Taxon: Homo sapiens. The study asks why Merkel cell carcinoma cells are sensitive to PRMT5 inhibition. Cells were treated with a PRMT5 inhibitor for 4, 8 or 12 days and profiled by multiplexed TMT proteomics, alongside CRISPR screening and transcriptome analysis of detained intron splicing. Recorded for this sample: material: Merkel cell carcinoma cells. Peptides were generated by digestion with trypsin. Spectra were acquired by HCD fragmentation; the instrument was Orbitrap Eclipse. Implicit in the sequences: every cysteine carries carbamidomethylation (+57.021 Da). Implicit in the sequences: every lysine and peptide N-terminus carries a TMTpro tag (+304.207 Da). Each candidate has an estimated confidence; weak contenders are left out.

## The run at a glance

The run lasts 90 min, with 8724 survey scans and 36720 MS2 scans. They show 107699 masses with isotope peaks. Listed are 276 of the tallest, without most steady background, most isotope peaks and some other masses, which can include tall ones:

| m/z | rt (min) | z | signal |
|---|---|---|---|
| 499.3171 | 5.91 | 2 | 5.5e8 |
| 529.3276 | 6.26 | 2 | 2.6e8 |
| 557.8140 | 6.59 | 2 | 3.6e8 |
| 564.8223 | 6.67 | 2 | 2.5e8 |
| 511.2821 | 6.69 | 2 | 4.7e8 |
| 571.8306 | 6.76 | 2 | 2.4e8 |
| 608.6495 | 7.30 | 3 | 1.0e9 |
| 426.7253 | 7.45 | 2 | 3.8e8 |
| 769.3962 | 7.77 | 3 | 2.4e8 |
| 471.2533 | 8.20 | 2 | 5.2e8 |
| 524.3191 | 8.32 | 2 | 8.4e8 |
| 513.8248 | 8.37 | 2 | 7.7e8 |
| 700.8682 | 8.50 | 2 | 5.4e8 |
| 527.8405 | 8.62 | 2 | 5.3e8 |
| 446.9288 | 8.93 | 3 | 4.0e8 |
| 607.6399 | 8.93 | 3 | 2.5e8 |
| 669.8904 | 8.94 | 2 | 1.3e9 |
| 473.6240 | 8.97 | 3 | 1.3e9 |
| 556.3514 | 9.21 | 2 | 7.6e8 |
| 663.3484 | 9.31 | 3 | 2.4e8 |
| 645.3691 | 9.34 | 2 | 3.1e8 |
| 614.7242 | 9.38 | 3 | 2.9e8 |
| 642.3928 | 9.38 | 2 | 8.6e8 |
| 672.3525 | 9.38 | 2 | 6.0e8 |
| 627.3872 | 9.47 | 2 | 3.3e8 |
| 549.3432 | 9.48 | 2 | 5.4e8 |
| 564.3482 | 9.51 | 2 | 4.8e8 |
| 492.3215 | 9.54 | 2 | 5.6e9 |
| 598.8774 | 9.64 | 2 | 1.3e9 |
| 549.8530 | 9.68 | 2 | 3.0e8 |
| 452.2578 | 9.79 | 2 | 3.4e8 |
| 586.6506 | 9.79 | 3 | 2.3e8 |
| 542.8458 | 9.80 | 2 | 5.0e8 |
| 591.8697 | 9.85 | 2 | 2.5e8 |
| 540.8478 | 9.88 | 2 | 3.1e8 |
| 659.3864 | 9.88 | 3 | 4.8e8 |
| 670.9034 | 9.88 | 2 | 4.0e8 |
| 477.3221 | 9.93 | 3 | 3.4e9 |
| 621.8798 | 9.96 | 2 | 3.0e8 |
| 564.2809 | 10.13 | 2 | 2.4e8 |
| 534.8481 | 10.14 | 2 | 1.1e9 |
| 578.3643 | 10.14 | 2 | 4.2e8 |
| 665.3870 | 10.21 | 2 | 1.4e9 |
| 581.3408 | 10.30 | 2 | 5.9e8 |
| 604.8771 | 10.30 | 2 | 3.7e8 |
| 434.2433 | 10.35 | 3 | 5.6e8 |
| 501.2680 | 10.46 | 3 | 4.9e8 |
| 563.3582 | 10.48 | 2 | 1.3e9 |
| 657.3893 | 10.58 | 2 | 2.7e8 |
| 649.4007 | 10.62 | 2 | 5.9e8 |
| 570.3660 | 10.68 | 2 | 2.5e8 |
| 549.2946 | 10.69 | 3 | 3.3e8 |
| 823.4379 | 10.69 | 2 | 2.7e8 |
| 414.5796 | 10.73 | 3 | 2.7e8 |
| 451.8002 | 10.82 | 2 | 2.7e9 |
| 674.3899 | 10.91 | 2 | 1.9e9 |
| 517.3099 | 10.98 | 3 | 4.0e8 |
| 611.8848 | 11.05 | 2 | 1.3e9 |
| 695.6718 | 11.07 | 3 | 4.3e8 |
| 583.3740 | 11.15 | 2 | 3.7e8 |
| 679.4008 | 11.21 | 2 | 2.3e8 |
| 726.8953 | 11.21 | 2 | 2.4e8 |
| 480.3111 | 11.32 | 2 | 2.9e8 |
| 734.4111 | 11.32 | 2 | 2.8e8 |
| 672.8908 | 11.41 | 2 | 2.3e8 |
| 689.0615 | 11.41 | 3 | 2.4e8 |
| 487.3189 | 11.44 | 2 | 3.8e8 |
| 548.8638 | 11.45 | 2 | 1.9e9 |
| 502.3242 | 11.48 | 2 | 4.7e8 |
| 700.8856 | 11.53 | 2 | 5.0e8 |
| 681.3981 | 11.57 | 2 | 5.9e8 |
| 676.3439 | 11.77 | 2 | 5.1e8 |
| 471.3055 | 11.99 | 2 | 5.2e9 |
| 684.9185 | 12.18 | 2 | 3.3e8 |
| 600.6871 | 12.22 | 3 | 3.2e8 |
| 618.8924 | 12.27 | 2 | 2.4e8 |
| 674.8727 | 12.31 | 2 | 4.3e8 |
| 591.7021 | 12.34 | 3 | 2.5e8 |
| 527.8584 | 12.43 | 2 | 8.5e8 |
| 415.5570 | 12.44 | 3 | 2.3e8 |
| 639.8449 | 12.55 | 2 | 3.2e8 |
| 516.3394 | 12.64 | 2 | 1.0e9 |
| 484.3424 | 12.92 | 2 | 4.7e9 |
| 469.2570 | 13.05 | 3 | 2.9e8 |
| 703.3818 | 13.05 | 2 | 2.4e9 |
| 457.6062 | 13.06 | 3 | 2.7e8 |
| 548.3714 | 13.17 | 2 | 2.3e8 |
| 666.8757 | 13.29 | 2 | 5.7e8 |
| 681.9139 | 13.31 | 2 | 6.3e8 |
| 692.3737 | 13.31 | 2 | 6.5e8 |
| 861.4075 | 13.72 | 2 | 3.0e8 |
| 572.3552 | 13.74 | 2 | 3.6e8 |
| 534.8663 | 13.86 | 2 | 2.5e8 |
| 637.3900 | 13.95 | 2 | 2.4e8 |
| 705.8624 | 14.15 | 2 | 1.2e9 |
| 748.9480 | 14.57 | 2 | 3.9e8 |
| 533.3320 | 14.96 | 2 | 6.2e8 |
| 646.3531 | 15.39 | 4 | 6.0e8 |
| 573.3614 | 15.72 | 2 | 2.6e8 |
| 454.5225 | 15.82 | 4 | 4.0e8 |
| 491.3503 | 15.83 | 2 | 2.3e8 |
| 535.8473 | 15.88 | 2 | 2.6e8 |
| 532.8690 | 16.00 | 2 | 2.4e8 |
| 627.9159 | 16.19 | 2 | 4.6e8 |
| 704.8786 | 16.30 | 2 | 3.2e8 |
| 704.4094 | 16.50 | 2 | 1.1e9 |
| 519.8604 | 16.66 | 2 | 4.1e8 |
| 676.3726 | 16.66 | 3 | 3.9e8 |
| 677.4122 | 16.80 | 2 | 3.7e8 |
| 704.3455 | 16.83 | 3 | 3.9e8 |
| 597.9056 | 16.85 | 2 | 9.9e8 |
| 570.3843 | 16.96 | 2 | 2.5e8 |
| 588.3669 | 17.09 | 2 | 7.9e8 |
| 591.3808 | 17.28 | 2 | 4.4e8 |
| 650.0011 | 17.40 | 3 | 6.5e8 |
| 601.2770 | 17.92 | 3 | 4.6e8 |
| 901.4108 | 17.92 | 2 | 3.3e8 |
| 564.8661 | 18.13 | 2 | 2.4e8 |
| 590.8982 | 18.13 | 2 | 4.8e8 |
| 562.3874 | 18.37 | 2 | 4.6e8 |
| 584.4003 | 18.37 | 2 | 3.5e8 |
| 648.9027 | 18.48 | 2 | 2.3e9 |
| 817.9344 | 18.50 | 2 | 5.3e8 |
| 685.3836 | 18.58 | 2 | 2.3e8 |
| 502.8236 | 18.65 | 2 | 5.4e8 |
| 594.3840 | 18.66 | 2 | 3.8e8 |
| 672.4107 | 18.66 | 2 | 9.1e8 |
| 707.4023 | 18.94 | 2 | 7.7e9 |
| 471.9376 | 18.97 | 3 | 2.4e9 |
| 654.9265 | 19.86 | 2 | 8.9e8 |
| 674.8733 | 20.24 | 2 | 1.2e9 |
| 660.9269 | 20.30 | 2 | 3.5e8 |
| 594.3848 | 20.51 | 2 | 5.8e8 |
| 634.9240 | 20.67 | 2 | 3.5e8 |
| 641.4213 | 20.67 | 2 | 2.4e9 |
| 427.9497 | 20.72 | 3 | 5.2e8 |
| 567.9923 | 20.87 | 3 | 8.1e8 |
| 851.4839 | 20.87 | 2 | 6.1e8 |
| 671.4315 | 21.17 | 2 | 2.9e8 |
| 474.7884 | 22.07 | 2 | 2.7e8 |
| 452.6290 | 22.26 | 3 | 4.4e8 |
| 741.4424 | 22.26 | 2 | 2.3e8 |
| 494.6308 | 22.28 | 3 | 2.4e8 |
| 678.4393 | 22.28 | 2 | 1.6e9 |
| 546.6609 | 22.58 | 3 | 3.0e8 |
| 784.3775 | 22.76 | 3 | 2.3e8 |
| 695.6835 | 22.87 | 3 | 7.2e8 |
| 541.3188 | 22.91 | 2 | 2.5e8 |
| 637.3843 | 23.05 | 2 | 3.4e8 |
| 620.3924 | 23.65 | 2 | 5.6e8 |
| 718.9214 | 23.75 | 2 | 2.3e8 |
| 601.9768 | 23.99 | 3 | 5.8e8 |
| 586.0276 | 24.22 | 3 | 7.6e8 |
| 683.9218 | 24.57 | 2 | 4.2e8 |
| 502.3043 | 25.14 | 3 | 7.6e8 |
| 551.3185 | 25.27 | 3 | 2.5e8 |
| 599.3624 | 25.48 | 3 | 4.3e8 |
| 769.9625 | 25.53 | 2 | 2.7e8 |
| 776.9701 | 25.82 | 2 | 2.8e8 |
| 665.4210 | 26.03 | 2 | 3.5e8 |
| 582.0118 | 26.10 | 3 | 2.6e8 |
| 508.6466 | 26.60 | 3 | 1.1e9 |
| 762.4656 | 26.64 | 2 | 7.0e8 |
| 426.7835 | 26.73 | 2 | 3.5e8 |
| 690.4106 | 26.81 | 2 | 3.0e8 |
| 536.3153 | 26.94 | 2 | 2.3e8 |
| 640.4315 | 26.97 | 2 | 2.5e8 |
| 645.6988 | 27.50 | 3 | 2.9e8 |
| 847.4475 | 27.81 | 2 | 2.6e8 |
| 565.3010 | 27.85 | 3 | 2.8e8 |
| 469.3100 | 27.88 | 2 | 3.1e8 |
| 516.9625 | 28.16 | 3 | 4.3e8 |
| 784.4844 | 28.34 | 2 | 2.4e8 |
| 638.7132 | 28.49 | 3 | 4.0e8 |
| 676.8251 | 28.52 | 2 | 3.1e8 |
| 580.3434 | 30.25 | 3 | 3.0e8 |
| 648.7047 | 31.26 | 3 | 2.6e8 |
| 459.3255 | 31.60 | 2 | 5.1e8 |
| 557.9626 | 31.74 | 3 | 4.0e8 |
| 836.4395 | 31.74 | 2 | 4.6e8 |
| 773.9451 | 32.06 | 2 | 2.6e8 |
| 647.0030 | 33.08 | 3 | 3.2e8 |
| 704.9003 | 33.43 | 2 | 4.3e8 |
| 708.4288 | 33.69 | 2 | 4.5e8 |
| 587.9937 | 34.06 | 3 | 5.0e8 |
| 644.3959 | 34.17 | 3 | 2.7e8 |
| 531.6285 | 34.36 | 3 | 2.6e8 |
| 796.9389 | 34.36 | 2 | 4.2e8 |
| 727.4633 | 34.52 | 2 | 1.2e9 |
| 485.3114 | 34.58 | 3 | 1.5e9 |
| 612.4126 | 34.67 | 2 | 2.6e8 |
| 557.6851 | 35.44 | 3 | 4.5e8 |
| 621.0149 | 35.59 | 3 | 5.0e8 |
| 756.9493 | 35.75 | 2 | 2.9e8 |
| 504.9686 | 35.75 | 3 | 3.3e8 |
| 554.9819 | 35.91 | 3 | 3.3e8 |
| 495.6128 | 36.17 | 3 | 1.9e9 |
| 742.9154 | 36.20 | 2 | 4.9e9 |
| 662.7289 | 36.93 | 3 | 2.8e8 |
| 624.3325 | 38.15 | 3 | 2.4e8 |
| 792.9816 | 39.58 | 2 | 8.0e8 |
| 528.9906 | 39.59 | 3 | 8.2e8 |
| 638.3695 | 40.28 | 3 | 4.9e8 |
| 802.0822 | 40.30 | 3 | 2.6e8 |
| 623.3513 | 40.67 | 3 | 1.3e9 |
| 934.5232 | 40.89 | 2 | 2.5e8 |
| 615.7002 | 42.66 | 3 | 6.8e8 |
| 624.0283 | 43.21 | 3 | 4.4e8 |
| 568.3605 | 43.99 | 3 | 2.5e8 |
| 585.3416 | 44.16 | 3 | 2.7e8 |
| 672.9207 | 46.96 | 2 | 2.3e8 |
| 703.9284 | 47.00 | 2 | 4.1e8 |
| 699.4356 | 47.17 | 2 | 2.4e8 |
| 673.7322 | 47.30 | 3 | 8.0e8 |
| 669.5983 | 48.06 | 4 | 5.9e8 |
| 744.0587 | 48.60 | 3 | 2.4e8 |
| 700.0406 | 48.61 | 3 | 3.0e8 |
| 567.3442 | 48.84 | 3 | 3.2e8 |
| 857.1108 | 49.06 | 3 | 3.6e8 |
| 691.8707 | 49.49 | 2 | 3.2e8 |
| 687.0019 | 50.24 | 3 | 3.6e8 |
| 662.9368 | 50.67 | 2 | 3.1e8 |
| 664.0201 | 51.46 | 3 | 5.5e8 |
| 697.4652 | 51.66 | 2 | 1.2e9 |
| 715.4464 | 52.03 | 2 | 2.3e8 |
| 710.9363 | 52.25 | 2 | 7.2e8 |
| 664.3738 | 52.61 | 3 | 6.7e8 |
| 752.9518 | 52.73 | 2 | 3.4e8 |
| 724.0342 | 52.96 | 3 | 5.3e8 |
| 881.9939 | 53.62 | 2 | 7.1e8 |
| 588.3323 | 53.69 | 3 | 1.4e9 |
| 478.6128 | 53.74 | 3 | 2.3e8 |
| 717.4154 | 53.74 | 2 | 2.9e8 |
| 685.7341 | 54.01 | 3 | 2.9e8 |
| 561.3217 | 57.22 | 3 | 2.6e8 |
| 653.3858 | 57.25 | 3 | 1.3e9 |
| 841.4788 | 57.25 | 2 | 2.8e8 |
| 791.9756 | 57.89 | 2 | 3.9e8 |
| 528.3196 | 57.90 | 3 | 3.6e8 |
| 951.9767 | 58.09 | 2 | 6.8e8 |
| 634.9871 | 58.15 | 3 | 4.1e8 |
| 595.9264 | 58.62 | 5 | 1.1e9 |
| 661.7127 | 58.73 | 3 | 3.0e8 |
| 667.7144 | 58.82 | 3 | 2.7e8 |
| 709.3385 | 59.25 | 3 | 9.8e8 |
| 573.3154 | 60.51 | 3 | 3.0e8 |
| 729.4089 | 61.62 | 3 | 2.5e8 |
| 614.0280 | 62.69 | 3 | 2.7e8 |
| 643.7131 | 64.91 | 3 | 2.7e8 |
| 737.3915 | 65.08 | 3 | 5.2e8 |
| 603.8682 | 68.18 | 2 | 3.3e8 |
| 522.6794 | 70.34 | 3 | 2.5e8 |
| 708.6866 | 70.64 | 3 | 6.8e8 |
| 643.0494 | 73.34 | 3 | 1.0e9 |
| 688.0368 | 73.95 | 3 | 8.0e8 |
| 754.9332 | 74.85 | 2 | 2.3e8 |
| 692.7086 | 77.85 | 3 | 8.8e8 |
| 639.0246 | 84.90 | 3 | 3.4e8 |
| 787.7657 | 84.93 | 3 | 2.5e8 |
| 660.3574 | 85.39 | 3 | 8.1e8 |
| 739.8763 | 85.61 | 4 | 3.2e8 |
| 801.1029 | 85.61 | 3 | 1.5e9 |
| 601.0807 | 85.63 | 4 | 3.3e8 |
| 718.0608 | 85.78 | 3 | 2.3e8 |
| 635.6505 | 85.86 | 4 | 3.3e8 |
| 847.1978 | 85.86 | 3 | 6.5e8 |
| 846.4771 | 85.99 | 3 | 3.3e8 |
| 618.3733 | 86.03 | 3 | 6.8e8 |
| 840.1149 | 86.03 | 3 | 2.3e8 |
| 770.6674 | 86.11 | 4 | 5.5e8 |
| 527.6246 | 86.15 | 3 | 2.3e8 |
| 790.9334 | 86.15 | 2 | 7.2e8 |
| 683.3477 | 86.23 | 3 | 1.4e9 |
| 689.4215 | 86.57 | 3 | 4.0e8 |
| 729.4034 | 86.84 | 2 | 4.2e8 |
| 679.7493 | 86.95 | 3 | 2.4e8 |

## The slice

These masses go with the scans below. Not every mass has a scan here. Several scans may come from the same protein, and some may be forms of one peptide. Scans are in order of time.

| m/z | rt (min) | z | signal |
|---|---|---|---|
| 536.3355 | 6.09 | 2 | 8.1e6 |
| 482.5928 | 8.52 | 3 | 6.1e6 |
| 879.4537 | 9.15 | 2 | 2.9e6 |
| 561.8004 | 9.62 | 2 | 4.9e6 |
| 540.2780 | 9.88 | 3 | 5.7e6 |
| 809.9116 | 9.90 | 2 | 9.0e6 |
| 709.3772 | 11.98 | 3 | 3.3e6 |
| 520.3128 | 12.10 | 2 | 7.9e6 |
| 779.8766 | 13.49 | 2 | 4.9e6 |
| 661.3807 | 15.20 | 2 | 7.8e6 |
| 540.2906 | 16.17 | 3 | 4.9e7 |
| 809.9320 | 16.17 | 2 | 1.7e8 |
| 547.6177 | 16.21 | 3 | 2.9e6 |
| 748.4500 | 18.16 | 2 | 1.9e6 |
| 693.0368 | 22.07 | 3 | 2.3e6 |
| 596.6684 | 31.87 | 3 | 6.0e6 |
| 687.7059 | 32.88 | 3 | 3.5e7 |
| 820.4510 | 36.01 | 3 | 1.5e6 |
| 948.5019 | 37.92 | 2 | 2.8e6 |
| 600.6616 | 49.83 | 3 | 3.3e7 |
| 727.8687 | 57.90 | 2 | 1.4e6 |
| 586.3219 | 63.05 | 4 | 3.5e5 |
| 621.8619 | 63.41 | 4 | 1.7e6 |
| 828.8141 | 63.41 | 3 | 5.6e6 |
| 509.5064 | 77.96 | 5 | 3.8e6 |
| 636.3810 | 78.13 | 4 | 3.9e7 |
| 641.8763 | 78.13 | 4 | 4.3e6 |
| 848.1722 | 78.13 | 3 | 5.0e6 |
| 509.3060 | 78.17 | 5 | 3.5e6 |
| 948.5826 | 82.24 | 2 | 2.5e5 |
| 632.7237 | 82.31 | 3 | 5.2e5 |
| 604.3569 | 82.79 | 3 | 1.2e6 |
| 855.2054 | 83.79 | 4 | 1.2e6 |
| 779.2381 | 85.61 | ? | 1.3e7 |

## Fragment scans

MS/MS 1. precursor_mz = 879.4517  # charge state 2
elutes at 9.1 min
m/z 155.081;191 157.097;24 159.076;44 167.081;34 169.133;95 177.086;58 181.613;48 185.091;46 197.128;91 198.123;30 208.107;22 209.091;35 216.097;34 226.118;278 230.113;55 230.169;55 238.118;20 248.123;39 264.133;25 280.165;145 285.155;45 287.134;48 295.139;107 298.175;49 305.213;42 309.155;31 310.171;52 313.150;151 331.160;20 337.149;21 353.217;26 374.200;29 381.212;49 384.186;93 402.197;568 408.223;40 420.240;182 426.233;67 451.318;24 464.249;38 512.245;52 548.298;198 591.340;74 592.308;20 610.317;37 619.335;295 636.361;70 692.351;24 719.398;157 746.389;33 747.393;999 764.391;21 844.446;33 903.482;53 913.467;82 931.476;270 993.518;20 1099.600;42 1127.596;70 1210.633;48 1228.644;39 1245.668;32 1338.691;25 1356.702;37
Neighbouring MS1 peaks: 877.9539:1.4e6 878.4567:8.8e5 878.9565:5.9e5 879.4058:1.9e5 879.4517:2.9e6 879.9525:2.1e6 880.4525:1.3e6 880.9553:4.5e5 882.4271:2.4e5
Ion assignments: y2 at 177.086, y3 at 248.123, y5 at 402.197, b1 at 420.240, b2 at 548.298, b3 at 619.335, b4 at 747.393, b5 at 844.446, b6 at 931.476, b8 at 1127.596, b9 at 1228.644, b10 at 1356.702, y2-H2O at 159.076, y3-H2O at 230.113, y4-H2O at 287.134, y5-H2O at 384.186, y6-H2O at 512.245, b6-H2O at 913.467, b9-H2O at 1210.633, a3 at 591.340, a4 at 719.398, a6 at 903.482, a8 at 1099.600, int(PG) at 155.081, int(PS-CO) at 157.097, int(PS-H2O) at 167.081, int(PV-CO) at 169.133, int(PS) at 185.091, int(PV) at 197.128, int(QP-CO) at 198.123, int(GAS) at 216.097, int(QP) at 226.118, int(PVT-H2O) at 280.165, int(QPS-H2O) at 295.139, int(PVT) at 298.175, int(QPS) at 313.150, int(PSPV) at 381.212, int(PVTQ) at 426.233, int(PSPVTQ) at 610.317, tag ion at 305.213
Proposed peptides: {"DQAQPSPVTQPGASA": "99%"}

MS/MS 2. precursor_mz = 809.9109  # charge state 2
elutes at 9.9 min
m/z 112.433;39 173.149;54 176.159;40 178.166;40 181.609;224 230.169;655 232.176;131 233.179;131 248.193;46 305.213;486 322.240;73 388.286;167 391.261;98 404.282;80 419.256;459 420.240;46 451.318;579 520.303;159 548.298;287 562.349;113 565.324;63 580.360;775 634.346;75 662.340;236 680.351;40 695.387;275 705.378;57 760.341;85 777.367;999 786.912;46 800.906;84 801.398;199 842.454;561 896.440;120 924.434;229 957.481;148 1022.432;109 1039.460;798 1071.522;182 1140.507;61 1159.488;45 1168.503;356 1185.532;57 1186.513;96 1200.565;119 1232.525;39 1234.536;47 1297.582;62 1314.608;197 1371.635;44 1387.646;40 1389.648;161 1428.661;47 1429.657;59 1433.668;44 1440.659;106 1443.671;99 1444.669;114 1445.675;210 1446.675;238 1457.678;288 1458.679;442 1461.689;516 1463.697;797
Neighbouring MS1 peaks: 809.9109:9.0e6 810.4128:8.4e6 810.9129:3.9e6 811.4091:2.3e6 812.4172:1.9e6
Ion assignments: y1 at 451.318, y2 at 580.360, y3 at 695.387, y4 at 842.454, y5 at 957.481, y6 at 1071.522, y7 at 1200.565, b1 at 419.256, b2 at 548.298, b3 at 662.340, b4 at 777.367, b5 at 924.434, b6 at 1039.460, b7 at 1168.503, y2-H2O at 562.349, b4-NH3 at 760.341, b6-NH3 at 1022.432, a1 at 391.261, a2 at 520.303, a3 at 634.346, a5 at 896.440, a7 at 1140.507, precursor-H2O^2+ at 800.906, precursor-NH3^2+ at 801.398, tag ion at 305.213
Proposed peptides: {"NENDFDEK": "99%"}

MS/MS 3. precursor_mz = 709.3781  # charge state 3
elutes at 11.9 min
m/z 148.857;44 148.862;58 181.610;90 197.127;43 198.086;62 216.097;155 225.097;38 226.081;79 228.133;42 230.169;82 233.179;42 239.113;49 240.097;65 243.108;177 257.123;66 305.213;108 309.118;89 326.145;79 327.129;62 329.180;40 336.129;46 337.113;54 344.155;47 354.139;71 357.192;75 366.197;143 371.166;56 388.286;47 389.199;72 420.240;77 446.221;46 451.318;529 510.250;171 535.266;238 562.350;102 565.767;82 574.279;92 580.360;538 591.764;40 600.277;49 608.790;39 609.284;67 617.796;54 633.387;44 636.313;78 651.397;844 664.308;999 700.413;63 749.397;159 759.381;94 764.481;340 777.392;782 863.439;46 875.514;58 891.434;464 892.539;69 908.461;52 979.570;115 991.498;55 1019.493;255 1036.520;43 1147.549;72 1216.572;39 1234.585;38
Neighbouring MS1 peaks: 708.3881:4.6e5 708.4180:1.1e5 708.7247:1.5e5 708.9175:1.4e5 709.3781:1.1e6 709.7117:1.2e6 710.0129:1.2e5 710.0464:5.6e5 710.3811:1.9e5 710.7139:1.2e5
Ion assignments: y1 at 451.318, y2 at 580.360, y3 at 651.397, y4 at 764.481, y5 at 892.539, y6 at 979.570, b1 at 420.240, b2 at 535.266, b3 at 664.308, b4 at 777.392, b5 at 891.434, b6 at 1019.493, b7 at 1147.549, b8 at 1234.585, y2-H2O at 562.350, y3-H2O at 633.387, y5-NH3 at 875.514, b4-H2O at 759.381, b8-H2O at 1216.572, a3 at 636.313, a4 at 749.397, a5 at 863.439, a6 at 991.498, int(QS-H2O) at 198.086, int(QS) at 216.097, int(IN) at 228.133, int(NQ) at 243.108, int(QQ) at 257.123, int(QQS-H2O) at 326.145, int(SQL) at 329.180, int(QQS) at 344.155, int(NQQ) at 371.166, tag ion at 305.213
Proposed peptides: {"DDEINQQSQLAEK": "99%"}

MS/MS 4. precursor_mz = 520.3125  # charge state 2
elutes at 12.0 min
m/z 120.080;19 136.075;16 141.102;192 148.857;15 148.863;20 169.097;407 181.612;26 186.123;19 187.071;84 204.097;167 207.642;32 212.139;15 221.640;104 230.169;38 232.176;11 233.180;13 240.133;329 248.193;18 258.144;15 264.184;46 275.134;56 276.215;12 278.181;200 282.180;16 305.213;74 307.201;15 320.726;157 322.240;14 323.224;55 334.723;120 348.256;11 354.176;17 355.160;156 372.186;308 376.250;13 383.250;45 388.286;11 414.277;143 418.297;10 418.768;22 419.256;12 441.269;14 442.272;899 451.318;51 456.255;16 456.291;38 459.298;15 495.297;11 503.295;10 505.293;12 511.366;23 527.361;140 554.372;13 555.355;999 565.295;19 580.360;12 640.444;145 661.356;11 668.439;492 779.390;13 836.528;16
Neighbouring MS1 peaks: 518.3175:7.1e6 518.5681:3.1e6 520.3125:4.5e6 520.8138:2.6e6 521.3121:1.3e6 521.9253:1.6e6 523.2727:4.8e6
Ion assignments: y2 at 204.097, y3 at 275.134, y4 at 372.186, b1 at 442.272, b2 at 555.355, b3 at 668.439, b4^2+ at 383.250, b5 at 836.528, b5^2+ at 418.768, y2-NH3 at 187.071, y4-H2O at 354.176, y4-NH3 at 355.160, a1 at 414.277, a2 at 527.361, a3 at 640.444, int(PA-CO) at 141.102, int(PA) at 169.097, int(PAA) at 240.133, int(IPA) at 282.180, tag ion at 305.213
Proposed peptides: {"HLIPAAN": "95%"}

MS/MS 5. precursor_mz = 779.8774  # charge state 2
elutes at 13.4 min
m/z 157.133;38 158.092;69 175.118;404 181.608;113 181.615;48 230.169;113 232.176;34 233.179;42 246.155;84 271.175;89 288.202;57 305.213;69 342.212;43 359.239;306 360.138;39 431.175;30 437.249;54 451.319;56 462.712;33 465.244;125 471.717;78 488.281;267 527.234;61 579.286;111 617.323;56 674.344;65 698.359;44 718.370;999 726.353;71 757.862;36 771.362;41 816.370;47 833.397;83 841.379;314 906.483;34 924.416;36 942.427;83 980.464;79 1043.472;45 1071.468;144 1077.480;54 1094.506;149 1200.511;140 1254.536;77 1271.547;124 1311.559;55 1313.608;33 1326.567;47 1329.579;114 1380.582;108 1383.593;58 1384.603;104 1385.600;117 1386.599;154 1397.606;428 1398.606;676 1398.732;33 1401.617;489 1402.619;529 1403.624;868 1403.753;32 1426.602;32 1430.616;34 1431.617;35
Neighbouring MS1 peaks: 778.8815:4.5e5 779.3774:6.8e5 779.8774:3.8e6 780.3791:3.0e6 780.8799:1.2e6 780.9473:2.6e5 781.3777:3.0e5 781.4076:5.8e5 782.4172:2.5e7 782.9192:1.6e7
Ion assignments: y1 at 175.118, y2 at 288.202, y3 at 359.239, y4 at 488.281, y5 at 617.323, y6 at 718.370, y7 at 833.397, y8 at 980.464, y9 at 1094.506, b1 at 465.244, b2 at 579.286, b3 at 726.353, b4 at 841.379, b5 at 942.427, b6 at 1071.468, b7 at 1200.511, b8 at 1271.547, y1-NH3 at 158.092, y2-NH3 at 271.175, y3-NH3 at 342.212, y7-NH3 at 816.370, y9-NH3 at 1077.480, b5-H2O at 924.416, a1 at 437.249, a3 at 698.359, a6 at 1043.472, precursor-NH3^2+ at 771.362, int(TEE) at 360.138, int(TEEA) at 431.175, tag ion at 305.213
Proposed peptides: {"CNFDTEEALR": "99%"}

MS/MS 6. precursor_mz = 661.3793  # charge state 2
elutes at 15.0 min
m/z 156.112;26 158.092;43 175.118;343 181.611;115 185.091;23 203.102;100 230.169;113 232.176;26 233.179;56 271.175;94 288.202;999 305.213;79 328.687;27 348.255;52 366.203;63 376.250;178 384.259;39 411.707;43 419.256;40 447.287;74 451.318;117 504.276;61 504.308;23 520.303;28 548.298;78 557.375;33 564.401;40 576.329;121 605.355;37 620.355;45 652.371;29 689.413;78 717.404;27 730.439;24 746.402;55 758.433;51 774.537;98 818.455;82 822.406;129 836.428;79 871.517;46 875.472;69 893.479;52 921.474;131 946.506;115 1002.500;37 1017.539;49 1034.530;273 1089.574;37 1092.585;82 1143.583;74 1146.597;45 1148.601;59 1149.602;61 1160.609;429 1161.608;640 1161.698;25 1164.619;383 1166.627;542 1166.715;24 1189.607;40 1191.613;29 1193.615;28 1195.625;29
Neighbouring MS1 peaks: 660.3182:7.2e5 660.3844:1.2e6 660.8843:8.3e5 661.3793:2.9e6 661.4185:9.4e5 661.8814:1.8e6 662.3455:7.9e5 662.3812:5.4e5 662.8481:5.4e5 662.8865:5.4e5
Ion assignments: y1 at 175.118, y2 at 288.202, y5 at 557.375, y6 at 717.404, y7 at 818.455, y8 at 875.472, y9 at 946.506, b1 at 376.250, b2 at 447.287, b3 at 504.308, b4 at 605.355, b6 at 822.406, b7 at 921.474, y1-NH3 at 158.092, y2-NH3 at 271.175, y3-NH3 at 384.259, a1 at 348.255, a7 at 893.479, precursor-H2O^2+ at 652.371, tag ion at 305.213
Proposed peptides: {"AAGTCGVLLR": "99%"}

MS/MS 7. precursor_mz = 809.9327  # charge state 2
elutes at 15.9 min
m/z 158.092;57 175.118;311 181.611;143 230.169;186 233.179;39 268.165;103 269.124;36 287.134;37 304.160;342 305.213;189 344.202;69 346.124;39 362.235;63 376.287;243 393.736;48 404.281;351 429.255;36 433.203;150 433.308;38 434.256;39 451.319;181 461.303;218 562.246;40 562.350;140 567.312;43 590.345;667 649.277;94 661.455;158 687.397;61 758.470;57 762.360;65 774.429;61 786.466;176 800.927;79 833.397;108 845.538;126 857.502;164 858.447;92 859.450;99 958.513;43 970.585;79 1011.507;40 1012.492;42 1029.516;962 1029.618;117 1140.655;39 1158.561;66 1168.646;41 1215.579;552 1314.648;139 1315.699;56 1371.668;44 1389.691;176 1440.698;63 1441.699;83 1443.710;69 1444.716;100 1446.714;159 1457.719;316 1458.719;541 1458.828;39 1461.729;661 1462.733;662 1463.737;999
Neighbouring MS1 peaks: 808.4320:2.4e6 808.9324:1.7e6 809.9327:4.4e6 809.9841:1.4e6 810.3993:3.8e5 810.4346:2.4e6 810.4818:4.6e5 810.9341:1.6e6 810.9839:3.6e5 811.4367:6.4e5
Ion assignments: y1 at 175.118, y2 at 304.160, y3 at 433.203, y4 at 562.246, y5 at 649.277, y6 at 762.360, y7 at 833.397, y9 at 1029.516, y10 at 1158.561, y11 at 1215.579, b1 at 404.281, b2 at 461.303, b3 at 590.345, b4 at 687.397, b5 at 786.466, b6 at 857.502, b7 at 970.585, b10 at 1315.699, y1-NH3 at 158.092, y2-NH3 at 287.134, y9-H2O at 1011.507, y9-NH3 at 1012.492, b9-H2O at 1168.646, a1 at 376.287, a2 at 433.308, a3 at 562.350, a5 at 758.470, precursor-H2O^2+ at 800.927, int(PVA) at 268.165, int(SEE) at 346.124, tag ion at 305.213
Proposed peptides: {"VGEPVALSEEER": "99%"}

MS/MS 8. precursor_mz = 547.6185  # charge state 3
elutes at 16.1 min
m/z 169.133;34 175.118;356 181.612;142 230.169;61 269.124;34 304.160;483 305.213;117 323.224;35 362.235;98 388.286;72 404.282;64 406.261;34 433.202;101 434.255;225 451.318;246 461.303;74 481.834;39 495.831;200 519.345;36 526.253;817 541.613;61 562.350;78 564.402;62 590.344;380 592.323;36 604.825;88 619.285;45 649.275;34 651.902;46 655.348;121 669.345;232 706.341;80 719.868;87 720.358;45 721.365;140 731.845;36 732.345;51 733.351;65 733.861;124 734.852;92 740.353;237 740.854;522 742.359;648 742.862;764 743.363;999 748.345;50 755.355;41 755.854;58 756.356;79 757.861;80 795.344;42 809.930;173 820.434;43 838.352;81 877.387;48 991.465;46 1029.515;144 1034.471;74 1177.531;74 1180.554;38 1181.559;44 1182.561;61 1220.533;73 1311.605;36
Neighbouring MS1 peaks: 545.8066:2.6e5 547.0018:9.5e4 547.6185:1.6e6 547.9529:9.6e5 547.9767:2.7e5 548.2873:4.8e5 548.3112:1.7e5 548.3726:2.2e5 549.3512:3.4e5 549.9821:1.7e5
Compared with scan 7, this peptide measures about 21.98 Da heavier. Shared peaks include that scan's b1, b2, b3, y1, y2 and y3.
Ion assignments: y1 at 175.118, y2 at 304.160, y3 at 433.202, y9^2+ at 526.253, y11^2+ at 619.285, b1 at 404.282, b2 at 461.303, b3 at 590.344, y7-NH3 at 838.352, y9-NH3 at 1034.471, y11-NH3 at 1220.533, a3 at 562.350, precursor-H2O^3+ at 541.613, tag ion at 305.213
Proposed peptides: {"VGEPVALSEEER with a sodium ion in place of a proton (+21.982 Da); the site is not settled": "90%"}

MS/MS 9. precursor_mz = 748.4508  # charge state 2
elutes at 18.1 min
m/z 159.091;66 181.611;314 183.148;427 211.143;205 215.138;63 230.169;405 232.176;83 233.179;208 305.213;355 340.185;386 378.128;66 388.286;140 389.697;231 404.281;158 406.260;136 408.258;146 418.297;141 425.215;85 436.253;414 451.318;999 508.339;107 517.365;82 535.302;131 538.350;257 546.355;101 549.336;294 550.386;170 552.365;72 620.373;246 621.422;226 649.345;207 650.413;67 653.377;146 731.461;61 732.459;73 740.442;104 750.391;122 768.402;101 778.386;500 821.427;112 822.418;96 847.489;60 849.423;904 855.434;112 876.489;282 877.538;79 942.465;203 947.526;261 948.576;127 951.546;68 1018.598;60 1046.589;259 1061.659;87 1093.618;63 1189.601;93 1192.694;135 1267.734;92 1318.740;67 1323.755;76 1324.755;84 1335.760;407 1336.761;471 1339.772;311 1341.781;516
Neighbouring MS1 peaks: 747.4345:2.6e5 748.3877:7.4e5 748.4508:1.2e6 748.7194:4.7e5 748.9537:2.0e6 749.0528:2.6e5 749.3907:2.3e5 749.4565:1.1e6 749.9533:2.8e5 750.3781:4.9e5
Ion assignments: none made
Proposed peptides: none found

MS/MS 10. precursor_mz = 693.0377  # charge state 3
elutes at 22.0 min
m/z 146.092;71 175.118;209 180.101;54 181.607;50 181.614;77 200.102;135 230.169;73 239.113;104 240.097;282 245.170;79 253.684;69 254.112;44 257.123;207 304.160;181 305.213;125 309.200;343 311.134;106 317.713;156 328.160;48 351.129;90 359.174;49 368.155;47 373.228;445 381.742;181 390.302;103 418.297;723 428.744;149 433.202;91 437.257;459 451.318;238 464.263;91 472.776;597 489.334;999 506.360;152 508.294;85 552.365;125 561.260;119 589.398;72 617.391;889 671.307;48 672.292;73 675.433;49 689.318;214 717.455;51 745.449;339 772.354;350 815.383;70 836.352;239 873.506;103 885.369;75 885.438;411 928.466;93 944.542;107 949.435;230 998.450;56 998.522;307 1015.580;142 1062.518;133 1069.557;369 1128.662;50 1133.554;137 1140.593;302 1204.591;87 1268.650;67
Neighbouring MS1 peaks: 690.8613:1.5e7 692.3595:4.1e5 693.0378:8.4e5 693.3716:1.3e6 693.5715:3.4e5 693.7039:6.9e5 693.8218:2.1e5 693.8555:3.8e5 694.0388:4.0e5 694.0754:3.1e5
Ion assignments: y1 at 175.118, y2 at 304.160, y3 at 433.202, y4 at 561.260, y5 at 689.318, y6 at 836.352, y7 at 949.435, y8 at 1062.518, y9 at 1133.554, y10 at 1204.591, b1 at 418.297, b2 at 489.334, b3 at 617.391, b4 at 745.449, b5 at 873.506, b6 at 944.542, b7 at 1015.580, b8 at 1128.662, y5-H2O at 671.307, y5-NH3 at 672.292, y6-CH4SO at 772.354, y7-CH4SO at 885.438, y8-CH4SO at 998.522, y9-CH4SO at 1069.557, y10-CH4SO at 1140.593, y11-CH4SO at 1268.650, a1 at 390.302, a3 at 589.398, a4 at 717.455, int(AQ) at 200.102, int(QQ) at 257.123, int(AQQ) at 328.160, tag ion at 305.213
Proposed peptides: {"LAQQQAALLM[+15.9949]QQEER": "99%"}

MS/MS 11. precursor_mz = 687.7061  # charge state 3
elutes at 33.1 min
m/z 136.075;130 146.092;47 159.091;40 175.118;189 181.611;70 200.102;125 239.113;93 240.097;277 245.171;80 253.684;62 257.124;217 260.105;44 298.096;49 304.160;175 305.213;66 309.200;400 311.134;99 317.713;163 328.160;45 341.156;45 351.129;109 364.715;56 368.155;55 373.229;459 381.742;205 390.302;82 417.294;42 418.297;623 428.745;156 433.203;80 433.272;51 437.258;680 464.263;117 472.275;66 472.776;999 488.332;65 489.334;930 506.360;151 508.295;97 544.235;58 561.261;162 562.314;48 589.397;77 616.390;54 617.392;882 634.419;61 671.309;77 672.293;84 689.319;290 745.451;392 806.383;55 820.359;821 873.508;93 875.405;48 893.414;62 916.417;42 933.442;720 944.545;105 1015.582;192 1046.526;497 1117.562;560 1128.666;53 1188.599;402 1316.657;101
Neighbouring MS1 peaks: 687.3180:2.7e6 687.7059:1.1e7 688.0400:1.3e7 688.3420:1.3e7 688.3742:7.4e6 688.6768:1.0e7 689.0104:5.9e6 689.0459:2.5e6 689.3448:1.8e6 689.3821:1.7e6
Compared with scan 10, the neutral mass is about 15.99 Da lighter. Recurring here: scan 10's b6, b7, b8, y1, y2, y3, y4 and y5. Shifted by that mass: scan 10's y6 to 820.359, y7 to 933.442, y8 to 1046.526, y9 to 1117.562, y10 to 1188.599.
Ion assignments: y1 at 175.118, y2 at 304.160, y3 at 433.203, y4 at 561.261, y5 at 689.319, y6 at 820.359, y7 at 933.442, y8 at 1046.526, y9 at 1117.562, y10 at 1188.599, y11 at 1316.657, b1 at 418.297, b2 at 489.334, b3 at 617.392, b4 at 745.451, b5 at 873.508, b6 at 944.545, b7 at 1015.582, b8 at 1128.666, y4-NH3 at 544.235, y5-H2O at 671.309, y5-NH3 at 672.293, y7-NH3 at 916.417, a1 at 390.302, a3 at 589.397, int(AQ) at 200.102, int(QQ) at 257.124, int(MQ) at 260.105, int(AQQ) at 328.160, tag ion at 305.213
Proposed peptides: {"LAQQQAALLMQQEER": "99%"}

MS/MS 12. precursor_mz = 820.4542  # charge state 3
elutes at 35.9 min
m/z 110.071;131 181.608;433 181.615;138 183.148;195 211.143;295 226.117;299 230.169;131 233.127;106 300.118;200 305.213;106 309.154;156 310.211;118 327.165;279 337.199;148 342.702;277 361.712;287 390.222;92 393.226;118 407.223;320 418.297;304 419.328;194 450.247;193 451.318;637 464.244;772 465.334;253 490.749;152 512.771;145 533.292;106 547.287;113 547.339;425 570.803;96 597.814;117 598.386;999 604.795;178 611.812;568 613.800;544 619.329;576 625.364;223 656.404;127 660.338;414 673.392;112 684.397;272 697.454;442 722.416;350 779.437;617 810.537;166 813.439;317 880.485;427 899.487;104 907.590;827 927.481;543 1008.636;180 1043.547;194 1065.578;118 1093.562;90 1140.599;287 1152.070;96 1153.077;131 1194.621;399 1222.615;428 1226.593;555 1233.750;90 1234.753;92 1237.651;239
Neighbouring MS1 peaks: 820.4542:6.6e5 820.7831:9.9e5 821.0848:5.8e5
Ion assignments: y1 at 451.318, y2 at 598.386, y3 at 697.454, y4 at 810.537, y5 at 907.590, y6 at 1008.636, y8 at 1233.750, b1 at 418.297, b2 at 547.339, b3 at 684.397, b3^2+ at 342.702, b4 at 813.439, b4^2+ at 407.223, b5 at 927.481, b5^2+ at 464.244, b6^2+ at 512.771, b8 at 1226.593, b8^2+ at 613.800, b7-H2O at 1093.562, b7-H2O^2+ at 547.287, b8-H2O^2+ at 604.795, a3 at 656.404, a5 at 899.487, int(PL-CO) at 183.148, int(PL) at 211.143, int(PQ) at 226.117, int(PSD) at 300.118, int(PQT-H2O) at 309.154, int(PLV) at 310.211, int(PQT) at 327.165, Imm-H at 110.071, tag ion at 305.213, y8 isotope at 1234.753
Proposed peptides: {"LEHENPSDPQTPLVFK": "99%"}

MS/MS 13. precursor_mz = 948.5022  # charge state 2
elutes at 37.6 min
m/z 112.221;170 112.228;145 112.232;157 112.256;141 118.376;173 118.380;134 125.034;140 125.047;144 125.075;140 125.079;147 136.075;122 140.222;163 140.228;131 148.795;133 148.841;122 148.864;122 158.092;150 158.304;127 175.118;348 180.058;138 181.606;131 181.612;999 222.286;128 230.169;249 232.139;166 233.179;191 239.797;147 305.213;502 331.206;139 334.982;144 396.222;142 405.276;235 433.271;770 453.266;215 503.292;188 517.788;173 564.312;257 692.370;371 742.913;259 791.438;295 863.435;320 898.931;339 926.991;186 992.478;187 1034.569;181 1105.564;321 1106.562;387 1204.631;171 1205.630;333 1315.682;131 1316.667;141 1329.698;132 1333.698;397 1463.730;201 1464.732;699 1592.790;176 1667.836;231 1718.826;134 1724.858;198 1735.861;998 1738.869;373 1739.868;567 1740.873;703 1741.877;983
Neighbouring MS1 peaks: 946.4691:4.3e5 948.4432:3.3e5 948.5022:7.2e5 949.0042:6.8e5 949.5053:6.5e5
Ion assignments: y1 at 175.118, y2 at 232.139, y3 at 331.206, y5 at 503.292, y8 at 863.435, y9 at 992.478, y10 at 1105.564, y11 at 1204.631, y13 at 1463.730, b1 at 433.271, b2 at 564.312, b3 at 692.370, b4 at 791.438, y1-NH3 at 158.092, a1 at 405.276, tag ion at 305.213, y10 isotope at 1106.562
Proposed peptides: {"QMQVLETCVATVGR": "99%"}

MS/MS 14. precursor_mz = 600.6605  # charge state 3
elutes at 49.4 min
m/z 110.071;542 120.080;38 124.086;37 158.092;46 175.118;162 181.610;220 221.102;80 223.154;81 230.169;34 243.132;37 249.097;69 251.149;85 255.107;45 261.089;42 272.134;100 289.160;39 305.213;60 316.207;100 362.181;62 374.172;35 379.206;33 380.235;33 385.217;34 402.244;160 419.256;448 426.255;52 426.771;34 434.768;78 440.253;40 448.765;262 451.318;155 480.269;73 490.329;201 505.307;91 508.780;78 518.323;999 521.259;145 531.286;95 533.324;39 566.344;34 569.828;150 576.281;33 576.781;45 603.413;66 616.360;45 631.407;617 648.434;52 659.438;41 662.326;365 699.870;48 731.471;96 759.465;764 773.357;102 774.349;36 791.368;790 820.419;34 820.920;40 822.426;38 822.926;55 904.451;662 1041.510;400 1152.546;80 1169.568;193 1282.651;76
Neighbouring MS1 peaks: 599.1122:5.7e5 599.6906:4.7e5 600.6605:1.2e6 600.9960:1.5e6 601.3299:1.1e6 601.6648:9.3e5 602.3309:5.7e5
Ion assignments: y1 at 175.118, y2 at 289.160, y3 at 402.244, y4 at 531.286, y5 at 662.326, y6 at 791.368, y7 at 904.451, y8 at 1041.510, y8^2+ at 521.259, y9 at 1169.568, y10 at 1282.651, b1 at 419.256, b2 at 518.323, b3 at 631.407, b4 at 759.465, b5^2+ at 448.765, b6^2+ at 505.307, b7^2+ at 569.828, b9^2+ at 699.870, y1-NH3 at 158.092, y2-NH3 at 272.134, y3-NH3 at 385.217, y6-H2O at 773.357, y6-NH3 at 774.349, y9-NH3 at 1152.546, y9-H2O^2+ at 576.281, b5-NH3^2+ at 440.253, a2 at 490.329, a3 at 603.413, a4 at 731.471, int(HL-CO) at 223.154, int(LE) at 243.132, int(HL) at 251.149, int(EM) at 261.089, int(LEM) at 374.172, int(IQH) at 379.206, Imm-H at 110.071, tag ion at 305.213, y9-H2O^2+ isotope at 576.781
Proposed peptides: {"NVIQHLEMELNR": "99%"}

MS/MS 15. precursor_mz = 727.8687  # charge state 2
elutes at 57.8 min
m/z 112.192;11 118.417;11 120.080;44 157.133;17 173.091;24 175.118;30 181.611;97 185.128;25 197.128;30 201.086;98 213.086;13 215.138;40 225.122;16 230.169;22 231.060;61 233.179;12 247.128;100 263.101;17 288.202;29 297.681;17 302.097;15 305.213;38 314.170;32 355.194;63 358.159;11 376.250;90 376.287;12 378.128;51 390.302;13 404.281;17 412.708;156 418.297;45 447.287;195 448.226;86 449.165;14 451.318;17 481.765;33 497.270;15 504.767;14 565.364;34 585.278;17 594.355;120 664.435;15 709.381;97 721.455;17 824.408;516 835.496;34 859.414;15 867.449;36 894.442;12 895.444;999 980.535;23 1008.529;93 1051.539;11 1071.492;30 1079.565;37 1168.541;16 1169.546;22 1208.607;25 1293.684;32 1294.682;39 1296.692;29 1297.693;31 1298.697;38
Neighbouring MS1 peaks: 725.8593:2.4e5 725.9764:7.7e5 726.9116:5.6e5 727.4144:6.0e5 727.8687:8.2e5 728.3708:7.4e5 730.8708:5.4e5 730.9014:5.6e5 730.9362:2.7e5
Ion assignments: y2 at 247.128, b1 at 376.250, b2 at 447.287, b3 at 594.355, b4 at 709.381, b5 at 824.408, b6 at 895.444, b7 at 1008.529, b8 at 1079.565, b9 at 1208.607, y3-H2O at 358.159, a6 at 867.449, a7 at 980.535, int(AI-CO) at 157.133, int(AE-CO) at 173.091, int(AI) at 185.128, int(AE) at 201.086, int(DD) at 231.060, int(FD) at 263.101, int(DDA) at 302.097, int(IAE) at 314.170, int(FDD) at 378.128, int(AFDD) at 449.165, Imm-F at 120.080, tag ion at 305.213
Proposed peptides: {"AAFDDAIAELD": "99%"}

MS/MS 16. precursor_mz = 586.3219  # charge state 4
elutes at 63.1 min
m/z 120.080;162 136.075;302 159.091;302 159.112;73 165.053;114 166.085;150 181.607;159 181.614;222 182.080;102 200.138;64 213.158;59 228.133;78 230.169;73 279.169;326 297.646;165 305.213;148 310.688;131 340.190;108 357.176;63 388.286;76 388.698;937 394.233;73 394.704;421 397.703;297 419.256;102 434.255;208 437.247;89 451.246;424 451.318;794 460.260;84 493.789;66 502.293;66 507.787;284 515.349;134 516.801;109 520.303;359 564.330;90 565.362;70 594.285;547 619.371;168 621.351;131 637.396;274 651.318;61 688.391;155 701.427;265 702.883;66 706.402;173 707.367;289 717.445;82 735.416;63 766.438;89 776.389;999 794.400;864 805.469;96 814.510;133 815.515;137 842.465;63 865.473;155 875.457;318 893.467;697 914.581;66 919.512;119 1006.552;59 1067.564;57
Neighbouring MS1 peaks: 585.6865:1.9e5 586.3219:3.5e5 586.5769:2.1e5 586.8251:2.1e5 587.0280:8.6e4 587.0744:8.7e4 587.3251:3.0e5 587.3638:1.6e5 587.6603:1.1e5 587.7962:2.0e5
Ion assignments: y1 at 451.318, y2 at 637.396, y3 at 766.438, y6 at 1067.564, b1 at 419.256, b2 at 520.303, b3 at 619.371, b4 at 706.402, b5 at 805.469, b6 at 919.512, y2-NH3^2+ at 310.688, y9-H2O^2+ at 702.883, b2-H2O at 502.293, b4-H2O at 688.391, int(NLE) at 357.176, Imm-W at 159.091, tag ion at 305.213
Proposed peptides: {"NTVSVNLELTAEEWK selected as M+1": "55%", "NTVSVN[+0.9840]LELTAEEWK": "35%"}
The 1 Da shift has two readings: isotope or deamidation.

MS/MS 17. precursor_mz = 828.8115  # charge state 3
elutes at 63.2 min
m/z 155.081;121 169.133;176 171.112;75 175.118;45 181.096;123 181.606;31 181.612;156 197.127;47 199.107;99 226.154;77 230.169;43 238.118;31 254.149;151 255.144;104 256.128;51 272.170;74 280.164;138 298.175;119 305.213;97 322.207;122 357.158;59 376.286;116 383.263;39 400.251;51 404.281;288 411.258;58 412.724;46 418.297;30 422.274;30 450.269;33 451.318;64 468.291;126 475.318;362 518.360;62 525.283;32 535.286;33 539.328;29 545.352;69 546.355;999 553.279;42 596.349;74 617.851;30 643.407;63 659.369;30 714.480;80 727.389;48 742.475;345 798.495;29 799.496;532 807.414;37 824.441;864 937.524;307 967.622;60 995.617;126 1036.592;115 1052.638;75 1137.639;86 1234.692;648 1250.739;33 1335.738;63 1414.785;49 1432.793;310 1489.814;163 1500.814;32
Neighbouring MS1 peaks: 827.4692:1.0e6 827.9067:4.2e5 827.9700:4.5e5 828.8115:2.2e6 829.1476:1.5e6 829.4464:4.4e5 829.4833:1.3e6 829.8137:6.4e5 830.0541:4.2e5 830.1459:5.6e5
Ion assignments: y1 at 175.118, y2 at 272.170, y4 at 468.291, y5 at 539.328, y6 at 596.349, y7 at 727.389, y8 at 824.441, y8^2+ at 412.724, y9 at 937.524, y10 at 1036.592, y11 at 1137.639, y12 at 1234.692, y12^2+ at 617.851, y13 at 1335.738, y14 at 1432.793, y15 at 1489.814, b1 at 404.281, b2 at 475.318, b3 at 546.355, b4 at 643.407, b5 at 742.475, b6 at 799.496, b8 at 995.617, b9 at 1052.638, b11 at 1250.739, y2-NH3 at 255.144, y8-NH3 at 807.414, y13-H2O^2+ at 659.369, y14-H2O at 1414.785, a1 at 376.286, a3 at 518.360, a5 at 714.480, a8 at 967.622, int(GP) at 155.081, int(PV-CO) at 169.133, int(PT-CO) at 171.112, int(PT-H2O) at 181.096, int(PV) at 197.127, int(PT) at 199.107, int(GPT-H2O) at 238.118, int(PVG) at 254.149, int(GPT) at 256.128, int(PTV-H2O) at 280.164, int(PTV) at 298.175, int(PMGA) at 357.158, int(PTVL) at 411.258, int(PVGPV) at 450.269, int(PMGAPV) at 553.279, tag ion at 305.213
Proposed peptides: {"VAAPVGPVGPTPTVLPMGAPVPR": "99%"}

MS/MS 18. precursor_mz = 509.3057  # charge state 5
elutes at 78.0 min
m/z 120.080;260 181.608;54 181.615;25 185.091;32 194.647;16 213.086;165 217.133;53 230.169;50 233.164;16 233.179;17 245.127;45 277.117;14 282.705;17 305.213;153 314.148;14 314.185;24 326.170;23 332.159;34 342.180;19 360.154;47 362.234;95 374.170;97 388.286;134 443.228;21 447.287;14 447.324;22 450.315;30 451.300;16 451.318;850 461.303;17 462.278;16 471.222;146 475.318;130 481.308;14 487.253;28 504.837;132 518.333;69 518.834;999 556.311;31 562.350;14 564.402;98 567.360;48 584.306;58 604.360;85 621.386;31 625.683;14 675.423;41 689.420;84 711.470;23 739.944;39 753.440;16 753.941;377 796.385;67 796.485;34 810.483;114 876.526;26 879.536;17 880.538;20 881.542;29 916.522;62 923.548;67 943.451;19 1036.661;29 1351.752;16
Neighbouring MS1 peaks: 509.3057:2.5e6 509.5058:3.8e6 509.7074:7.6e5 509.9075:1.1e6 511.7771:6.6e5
Ion assignments: y1 at 451.318, y2 at 564.402, y2^2+ at 282.705, y3 at 711.470, y5 at 923.548, y5^2+ at 462.278, b1 at 362.234, b2 at 475.318, b3 at 604.360, b4 at 1036.661, b4^2+ at 518.834, b5^2+ at 567.360, b7^2+ at 689.420, b8^2+ at 753.941, b9^2+ at 810.483, b11^2+ at 916.522, a2 at 447.324, int(PD-CO) at 185.091, int(PD) at 213.086, int(PF-CO) at 217.133, int(PF) at 245.127, int(FE) at 277.117, int(LPD) at 326.170, int(PPF) at 342.180, int(PDF) at 360.154, int(PFE) at 374.170, int(PPFE) at 471.222, int(PFEL) at 487.253, int(EK) at 562.350, int(PPFEL) at 584.306, Imm-F at 120.080, tag ion at 305.213
Proposed peptides: {"GIEKPPFELPDFIK": "99%"}

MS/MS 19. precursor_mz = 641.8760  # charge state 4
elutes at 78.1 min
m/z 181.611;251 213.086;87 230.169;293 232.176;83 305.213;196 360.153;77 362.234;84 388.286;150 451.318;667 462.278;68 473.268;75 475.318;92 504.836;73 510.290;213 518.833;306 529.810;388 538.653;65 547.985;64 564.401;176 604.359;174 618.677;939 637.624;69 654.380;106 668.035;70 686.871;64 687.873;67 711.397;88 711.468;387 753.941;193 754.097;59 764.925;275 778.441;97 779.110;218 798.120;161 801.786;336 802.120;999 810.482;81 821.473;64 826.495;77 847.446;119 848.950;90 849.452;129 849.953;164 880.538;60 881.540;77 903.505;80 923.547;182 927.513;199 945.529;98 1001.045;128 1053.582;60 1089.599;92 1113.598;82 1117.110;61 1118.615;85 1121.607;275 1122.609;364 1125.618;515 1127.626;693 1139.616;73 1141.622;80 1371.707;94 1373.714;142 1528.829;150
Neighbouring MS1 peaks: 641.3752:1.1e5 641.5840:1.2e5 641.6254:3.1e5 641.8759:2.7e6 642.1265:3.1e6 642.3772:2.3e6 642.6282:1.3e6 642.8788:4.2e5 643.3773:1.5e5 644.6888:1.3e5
Ion assignments: none made
Proposed peptides: unknown

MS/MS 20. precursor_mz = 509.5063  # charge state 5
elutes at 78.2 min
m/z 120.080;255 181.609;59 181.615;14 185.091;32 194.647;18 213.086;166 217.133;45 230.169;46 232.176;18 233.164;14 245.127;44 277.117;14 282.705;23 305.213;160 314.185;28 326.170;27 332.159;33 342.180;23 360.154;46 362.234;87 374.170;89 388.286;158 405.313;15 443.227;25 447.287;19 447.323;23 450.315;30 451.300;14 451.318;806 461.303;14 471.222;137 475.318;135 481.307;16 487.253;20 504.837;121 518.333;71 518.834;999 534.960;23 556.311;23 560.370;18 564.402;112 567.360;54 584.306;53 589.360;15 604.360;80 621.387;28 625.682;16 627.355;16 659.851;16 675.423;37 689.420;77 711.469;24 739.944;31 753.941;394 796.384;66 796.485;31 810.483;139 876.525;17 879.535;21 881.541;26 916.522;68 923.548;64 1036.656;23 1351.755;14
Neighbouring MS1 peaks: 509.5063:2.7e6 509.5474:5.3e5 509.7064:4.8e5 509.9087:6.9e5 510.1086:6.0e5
Ion assignments: y1 at 451.318, y2 at 564.402, y2^2+ at 282.705, y3 at 711.469, y5 at 923.548, b1 at 362.234, b2 at 475.318, b3 at 604.360, b4 at 1036.656, b4^2+ at 518.834, b5^2+ at 567.360, b7^2+ at 689.420, b8^2+ at 753.941, b9^2+ at 810.483, b11^2+ at 916.522, a2 at 447.323, int(PD-CO) at 185.091, int(PD) at 213.086, int(PF-CO) at 217.133, int(PF) at 245.127, int(FE) at 277.117, int(LPD) at 326.170, int(PPF) at 342.180, int(PDF) at 360.154, int(PFE) at 374.170, int(PPFE) at 471.222, int(PFEL) at 487.253, int(PPFEL) at 584.306, Imm-F at 120.080, tag ion at 305.213
Proposed peptides: {"GIEKPPFELPDFIK selected as M+1": "99%"}

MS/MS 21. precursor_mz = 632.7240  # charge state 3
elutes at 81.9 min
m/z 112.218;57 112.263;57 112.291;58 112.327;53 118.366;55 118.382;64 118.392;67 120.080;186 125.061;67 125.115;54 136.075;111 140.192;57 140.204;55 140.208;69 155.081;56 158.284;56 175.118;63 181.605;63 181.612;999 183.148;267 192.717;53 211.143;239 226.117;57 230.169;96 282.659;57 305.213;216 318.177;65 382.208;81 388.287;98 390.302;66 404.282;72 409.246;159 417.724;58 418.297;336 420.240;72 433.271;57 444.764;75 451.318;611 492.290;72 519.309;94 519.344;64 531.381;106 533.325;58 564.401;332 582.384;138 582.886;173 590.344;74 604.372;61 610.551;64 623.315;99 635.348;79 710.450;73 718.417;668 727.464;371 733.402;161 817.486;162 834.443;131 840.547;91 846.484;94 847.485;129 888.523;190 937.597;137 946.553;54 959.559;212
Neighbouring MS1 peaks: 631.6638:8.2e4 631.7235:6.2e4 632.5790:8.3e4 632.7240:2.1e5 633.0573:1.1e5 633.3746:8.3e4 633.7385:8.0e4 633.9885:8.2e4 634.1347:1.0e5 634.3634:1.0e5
Ion assignments: y1 at 451.318, y2 at 564.401, y3 at 727.464, y4 at 840.547, y5 at 937.597, b1 at 418.297, b2 at 604.372, b3 at 718.417, b4 at 817.486, b5 at 888.523, b6 at 959.559, a1 at 390.302, Imm-Y at 136.075, tag ion at 305.213
Proposed peptides: {"LWNVAAPLYLK": "99%"}

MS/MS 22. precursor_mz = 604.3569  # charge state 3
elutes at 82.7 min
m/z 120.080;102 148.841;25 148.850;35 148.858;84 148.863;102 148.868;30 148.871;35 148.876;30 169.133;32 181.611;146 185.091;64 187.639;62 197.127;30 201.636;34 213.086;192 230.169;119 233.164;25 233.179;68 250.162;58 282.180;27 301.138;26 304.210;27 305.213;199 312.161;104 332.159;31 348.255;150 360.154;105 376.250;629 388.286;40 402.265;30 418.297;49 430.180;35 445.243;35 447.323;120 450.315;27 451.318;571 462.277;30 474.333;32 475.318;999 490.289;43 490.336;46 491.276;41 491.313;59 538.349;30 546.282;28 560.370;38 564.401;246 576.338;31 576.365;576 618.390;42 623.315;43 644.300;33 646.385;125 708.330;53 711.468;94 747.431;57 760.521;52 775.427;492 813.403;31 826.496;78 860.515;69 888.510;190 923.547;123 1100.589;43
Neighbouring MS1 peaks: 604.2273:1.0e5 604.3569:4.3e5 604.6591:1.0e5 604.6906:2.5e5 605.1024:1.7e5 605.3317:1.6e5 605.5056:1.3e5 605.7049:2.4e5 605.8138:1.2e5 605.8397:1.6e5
Relative to scan 18, this peptide measures about 731.44 Da lighter. The peaks in common include scan 18's y1, y2, y3, y5 and y5^2+.
Ion assignments: y1 at 451.318, y2 at 564.401, y3 at 711.468, y4 at 826.496, y5 at 923.547, y5^2+ at 462.277, b1 at 402.265, b3 at 646.385, b4 at 775.427, b5 at 888.510, b7 at 1100.589, a3 at 618.390, a4 at 747.431, a5 at 860.515, int(PDF) at 360.154, Imm-F at 120.080, tag ion at 305.213
Proposed peptides: {"PPFELPDFIK": "99%"}

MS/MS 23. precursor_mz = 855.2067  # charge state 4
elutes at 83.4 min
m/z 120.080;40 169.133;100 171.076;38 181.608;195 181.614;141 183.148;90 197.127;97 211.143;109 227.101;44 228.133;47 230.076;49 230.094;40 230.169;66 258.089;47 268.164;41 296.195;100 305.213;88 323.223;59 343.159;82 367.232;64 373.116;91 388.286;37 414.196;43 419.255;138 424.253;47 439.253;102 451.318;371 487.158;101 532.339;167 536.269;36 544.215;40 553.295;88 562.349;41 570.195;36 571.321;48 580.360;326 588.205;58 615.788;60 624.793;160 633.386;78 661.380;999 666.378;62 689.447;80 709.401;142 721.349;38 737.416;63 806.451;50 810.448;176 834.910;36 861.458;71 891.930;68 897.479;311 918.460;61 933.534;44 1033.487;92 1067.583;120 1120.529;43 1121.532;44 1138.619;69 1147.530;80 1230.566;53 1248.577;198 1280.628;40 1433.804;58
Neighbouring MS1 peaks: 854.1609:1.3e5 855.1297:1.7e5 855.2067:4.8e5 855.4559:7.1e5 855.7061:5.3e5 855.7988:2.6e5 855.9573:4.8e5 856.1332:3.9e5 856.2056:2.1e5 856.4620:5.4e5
Ion assignments: y1 at 451.318, y2 at 580.360, y3 at 709.401, y4 at 810.448, y5 at 897.479, y7 at 1067.583, y8 at 1138.619, y11 at 1433.804, b1 at 419.255, b2 at 532.339, b3 at 661.380, b5 at 918.460, b6 at 1033.487, b7 at 1147.530, b8 at 1248.577, y2-H2O at 562.349, b8-H2O at 1230.566, a3 at 633.386, int(PV-CO) at 169.133, int(PI-CO) at 183.148, int(PV) at 197.127, int(PI) at 211.143, int(EP) at 227.101, int(NI) at 228.133, int(DN) at 230.076, int(PC-CO) at 230.094, int(PC) at 258.089, int(APV) at 268.164, int(PVV) at 296.195, int(IDN) at 343.159, int(APVV) at 367.232, int(PCD) at 373.116, int(DNIA) at 414.196, int(PVVAG) at 424.253, int(PIID) at 439.253, int(PCDN) at 487.158, int(PIIDN) at 553.295, int(PCDNT) at 588.205, int(PIIDNI) at 666.378, tag ion at 305.213
Proposed peptides: {"NLEPCDNTPIIDNIAPVVAGISTEEK": "99%"}

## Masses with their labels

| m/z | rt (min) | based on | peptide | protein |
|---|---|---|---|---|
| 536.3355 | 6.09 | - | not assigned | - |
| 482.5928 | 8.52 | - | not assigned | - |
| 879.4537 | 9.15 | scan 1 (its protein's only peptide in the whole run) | DQAQPSPVTQPGASA | SPPL2B (rests on one peptide) |
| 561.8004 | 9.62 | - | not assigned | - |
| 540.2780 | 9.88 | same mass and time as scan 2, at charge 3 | NENDFDEK | MIER1 |
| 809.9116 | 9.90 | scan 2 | NENDFDEK | MIER1 |
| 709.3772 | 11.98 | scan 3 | DDEINQQSQLAEK | KIF5C |
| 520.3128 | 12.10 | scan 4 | HLIPAAN | YWHAE |
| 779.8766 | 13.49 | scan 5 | CNFDTEEALR | MIER1 |
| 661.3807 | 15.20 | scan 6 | AAGTCGVLLR | MRPL2 |
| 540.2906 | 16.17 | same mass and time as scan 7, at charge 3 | VGEPVALSEEER | SF3B2 |
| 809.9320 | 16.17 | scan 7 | VGEPVALSEEER | SF3B2 |
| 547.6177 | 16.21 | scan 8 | VGEPVALSEEER, carrying a sodium ion in place of a proton (+21.982 Da) at an undetermined site | SF3B2 |
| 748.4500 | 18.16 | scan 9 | not assigned | - |
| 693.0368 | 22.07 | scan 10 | LAQQQAALLM[+15.9949]QQEER | SF3B2 |
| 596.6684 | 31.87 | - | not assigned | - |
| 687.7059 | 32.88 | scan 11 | LAQQQAALLMQQEER | SF3B2 |
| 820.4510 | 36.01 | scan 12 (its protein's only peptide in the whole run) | LEHENPSDPQTPLVFK | PITRM1 (rests on one peptide) |
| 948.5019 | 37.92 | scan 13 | QMQVLETCVATVGR | MRPL2 |
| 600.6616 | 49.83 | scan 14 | NVIQHLEMELNR | KIF5C |
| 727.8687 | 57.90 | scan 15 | AAFDDAIAELD | YWHAE |
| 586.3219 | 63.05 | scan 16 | NTVSVNLELTAEEWK selected as M+1 (uncertain) | KIF5C |
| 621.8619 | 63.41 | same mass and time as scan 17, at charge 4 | VAAPVGPVGPTPTVLPMGAPVPR | SF3B2 |
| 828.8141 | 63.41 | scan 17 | VAAPVGPVGPTPTVLPMGAPVPR | SF3B2 |
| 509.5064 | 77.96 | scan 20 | GIEKPPFELPDFIK selected as M+1 | SF3B2 |
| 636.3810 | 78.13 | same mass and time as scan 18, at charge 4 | GIEKPPFELPDFIK | SF3B2 |
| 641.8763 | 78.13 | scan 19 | not assigned | - |
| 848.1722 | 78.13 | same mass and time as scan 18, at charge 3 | GIEKPPFELPDFIK | SF3B2 |
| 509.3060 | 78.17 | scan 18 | GIEKPPFELPDFIK | SF3B2 |
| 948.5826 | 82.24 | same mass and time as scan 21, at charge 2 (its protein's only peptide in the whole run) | LWNVAAPLYLK | INTS4 (rests on one peptide) |
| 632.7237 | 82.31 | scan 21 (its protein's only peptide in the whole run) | LWNVAAPLYLK | INTS4 (rests on one peptide) |
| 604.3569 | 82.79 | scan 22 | PPFELPDFIK | SF3B2 |
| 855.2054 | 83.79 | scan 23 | NLEPCDNTPIIDNIAPVVAGISTEEK | KIF5C |
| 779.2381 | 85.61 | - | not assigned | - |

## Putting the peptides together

- Scans 2 and 5: 2 peptides of Mesoderm induction early response protein 1 (MIER1, Q8N108). These scans cover residues 263-272 and 464-471 of its 512 residues.
- Scans 3, 14, 16 and 23: 4 peptides of Kinesin heavy chain isoform 5C (KIF5C, O60282). These scans cover residues 329-343, 358-369, 389-414 and 432-444 of its 957 residues.
- Scans 4 and 15: 2 peptides of 14-3-3 protein epsilon (YWHAE, P62258). These scans cover residues 107-113 and 197-207 of its 255 residues.
- Scans 6 and 13: 2 peptides of Large ribosomal subunit protein uL2m (MRPL2, Q5T653). These scans cover residues 209-218 and 233-246 of its 305 residues.
- Scans 7, 8, 10, 11, 17, 18, 20 and 22: 5 peptides of Splicing factor 3B subunit 2 (SF3B2, Q13435). These scans cover residues 135-146, 149-163, 223-245 and 516-529 of its 895 residues.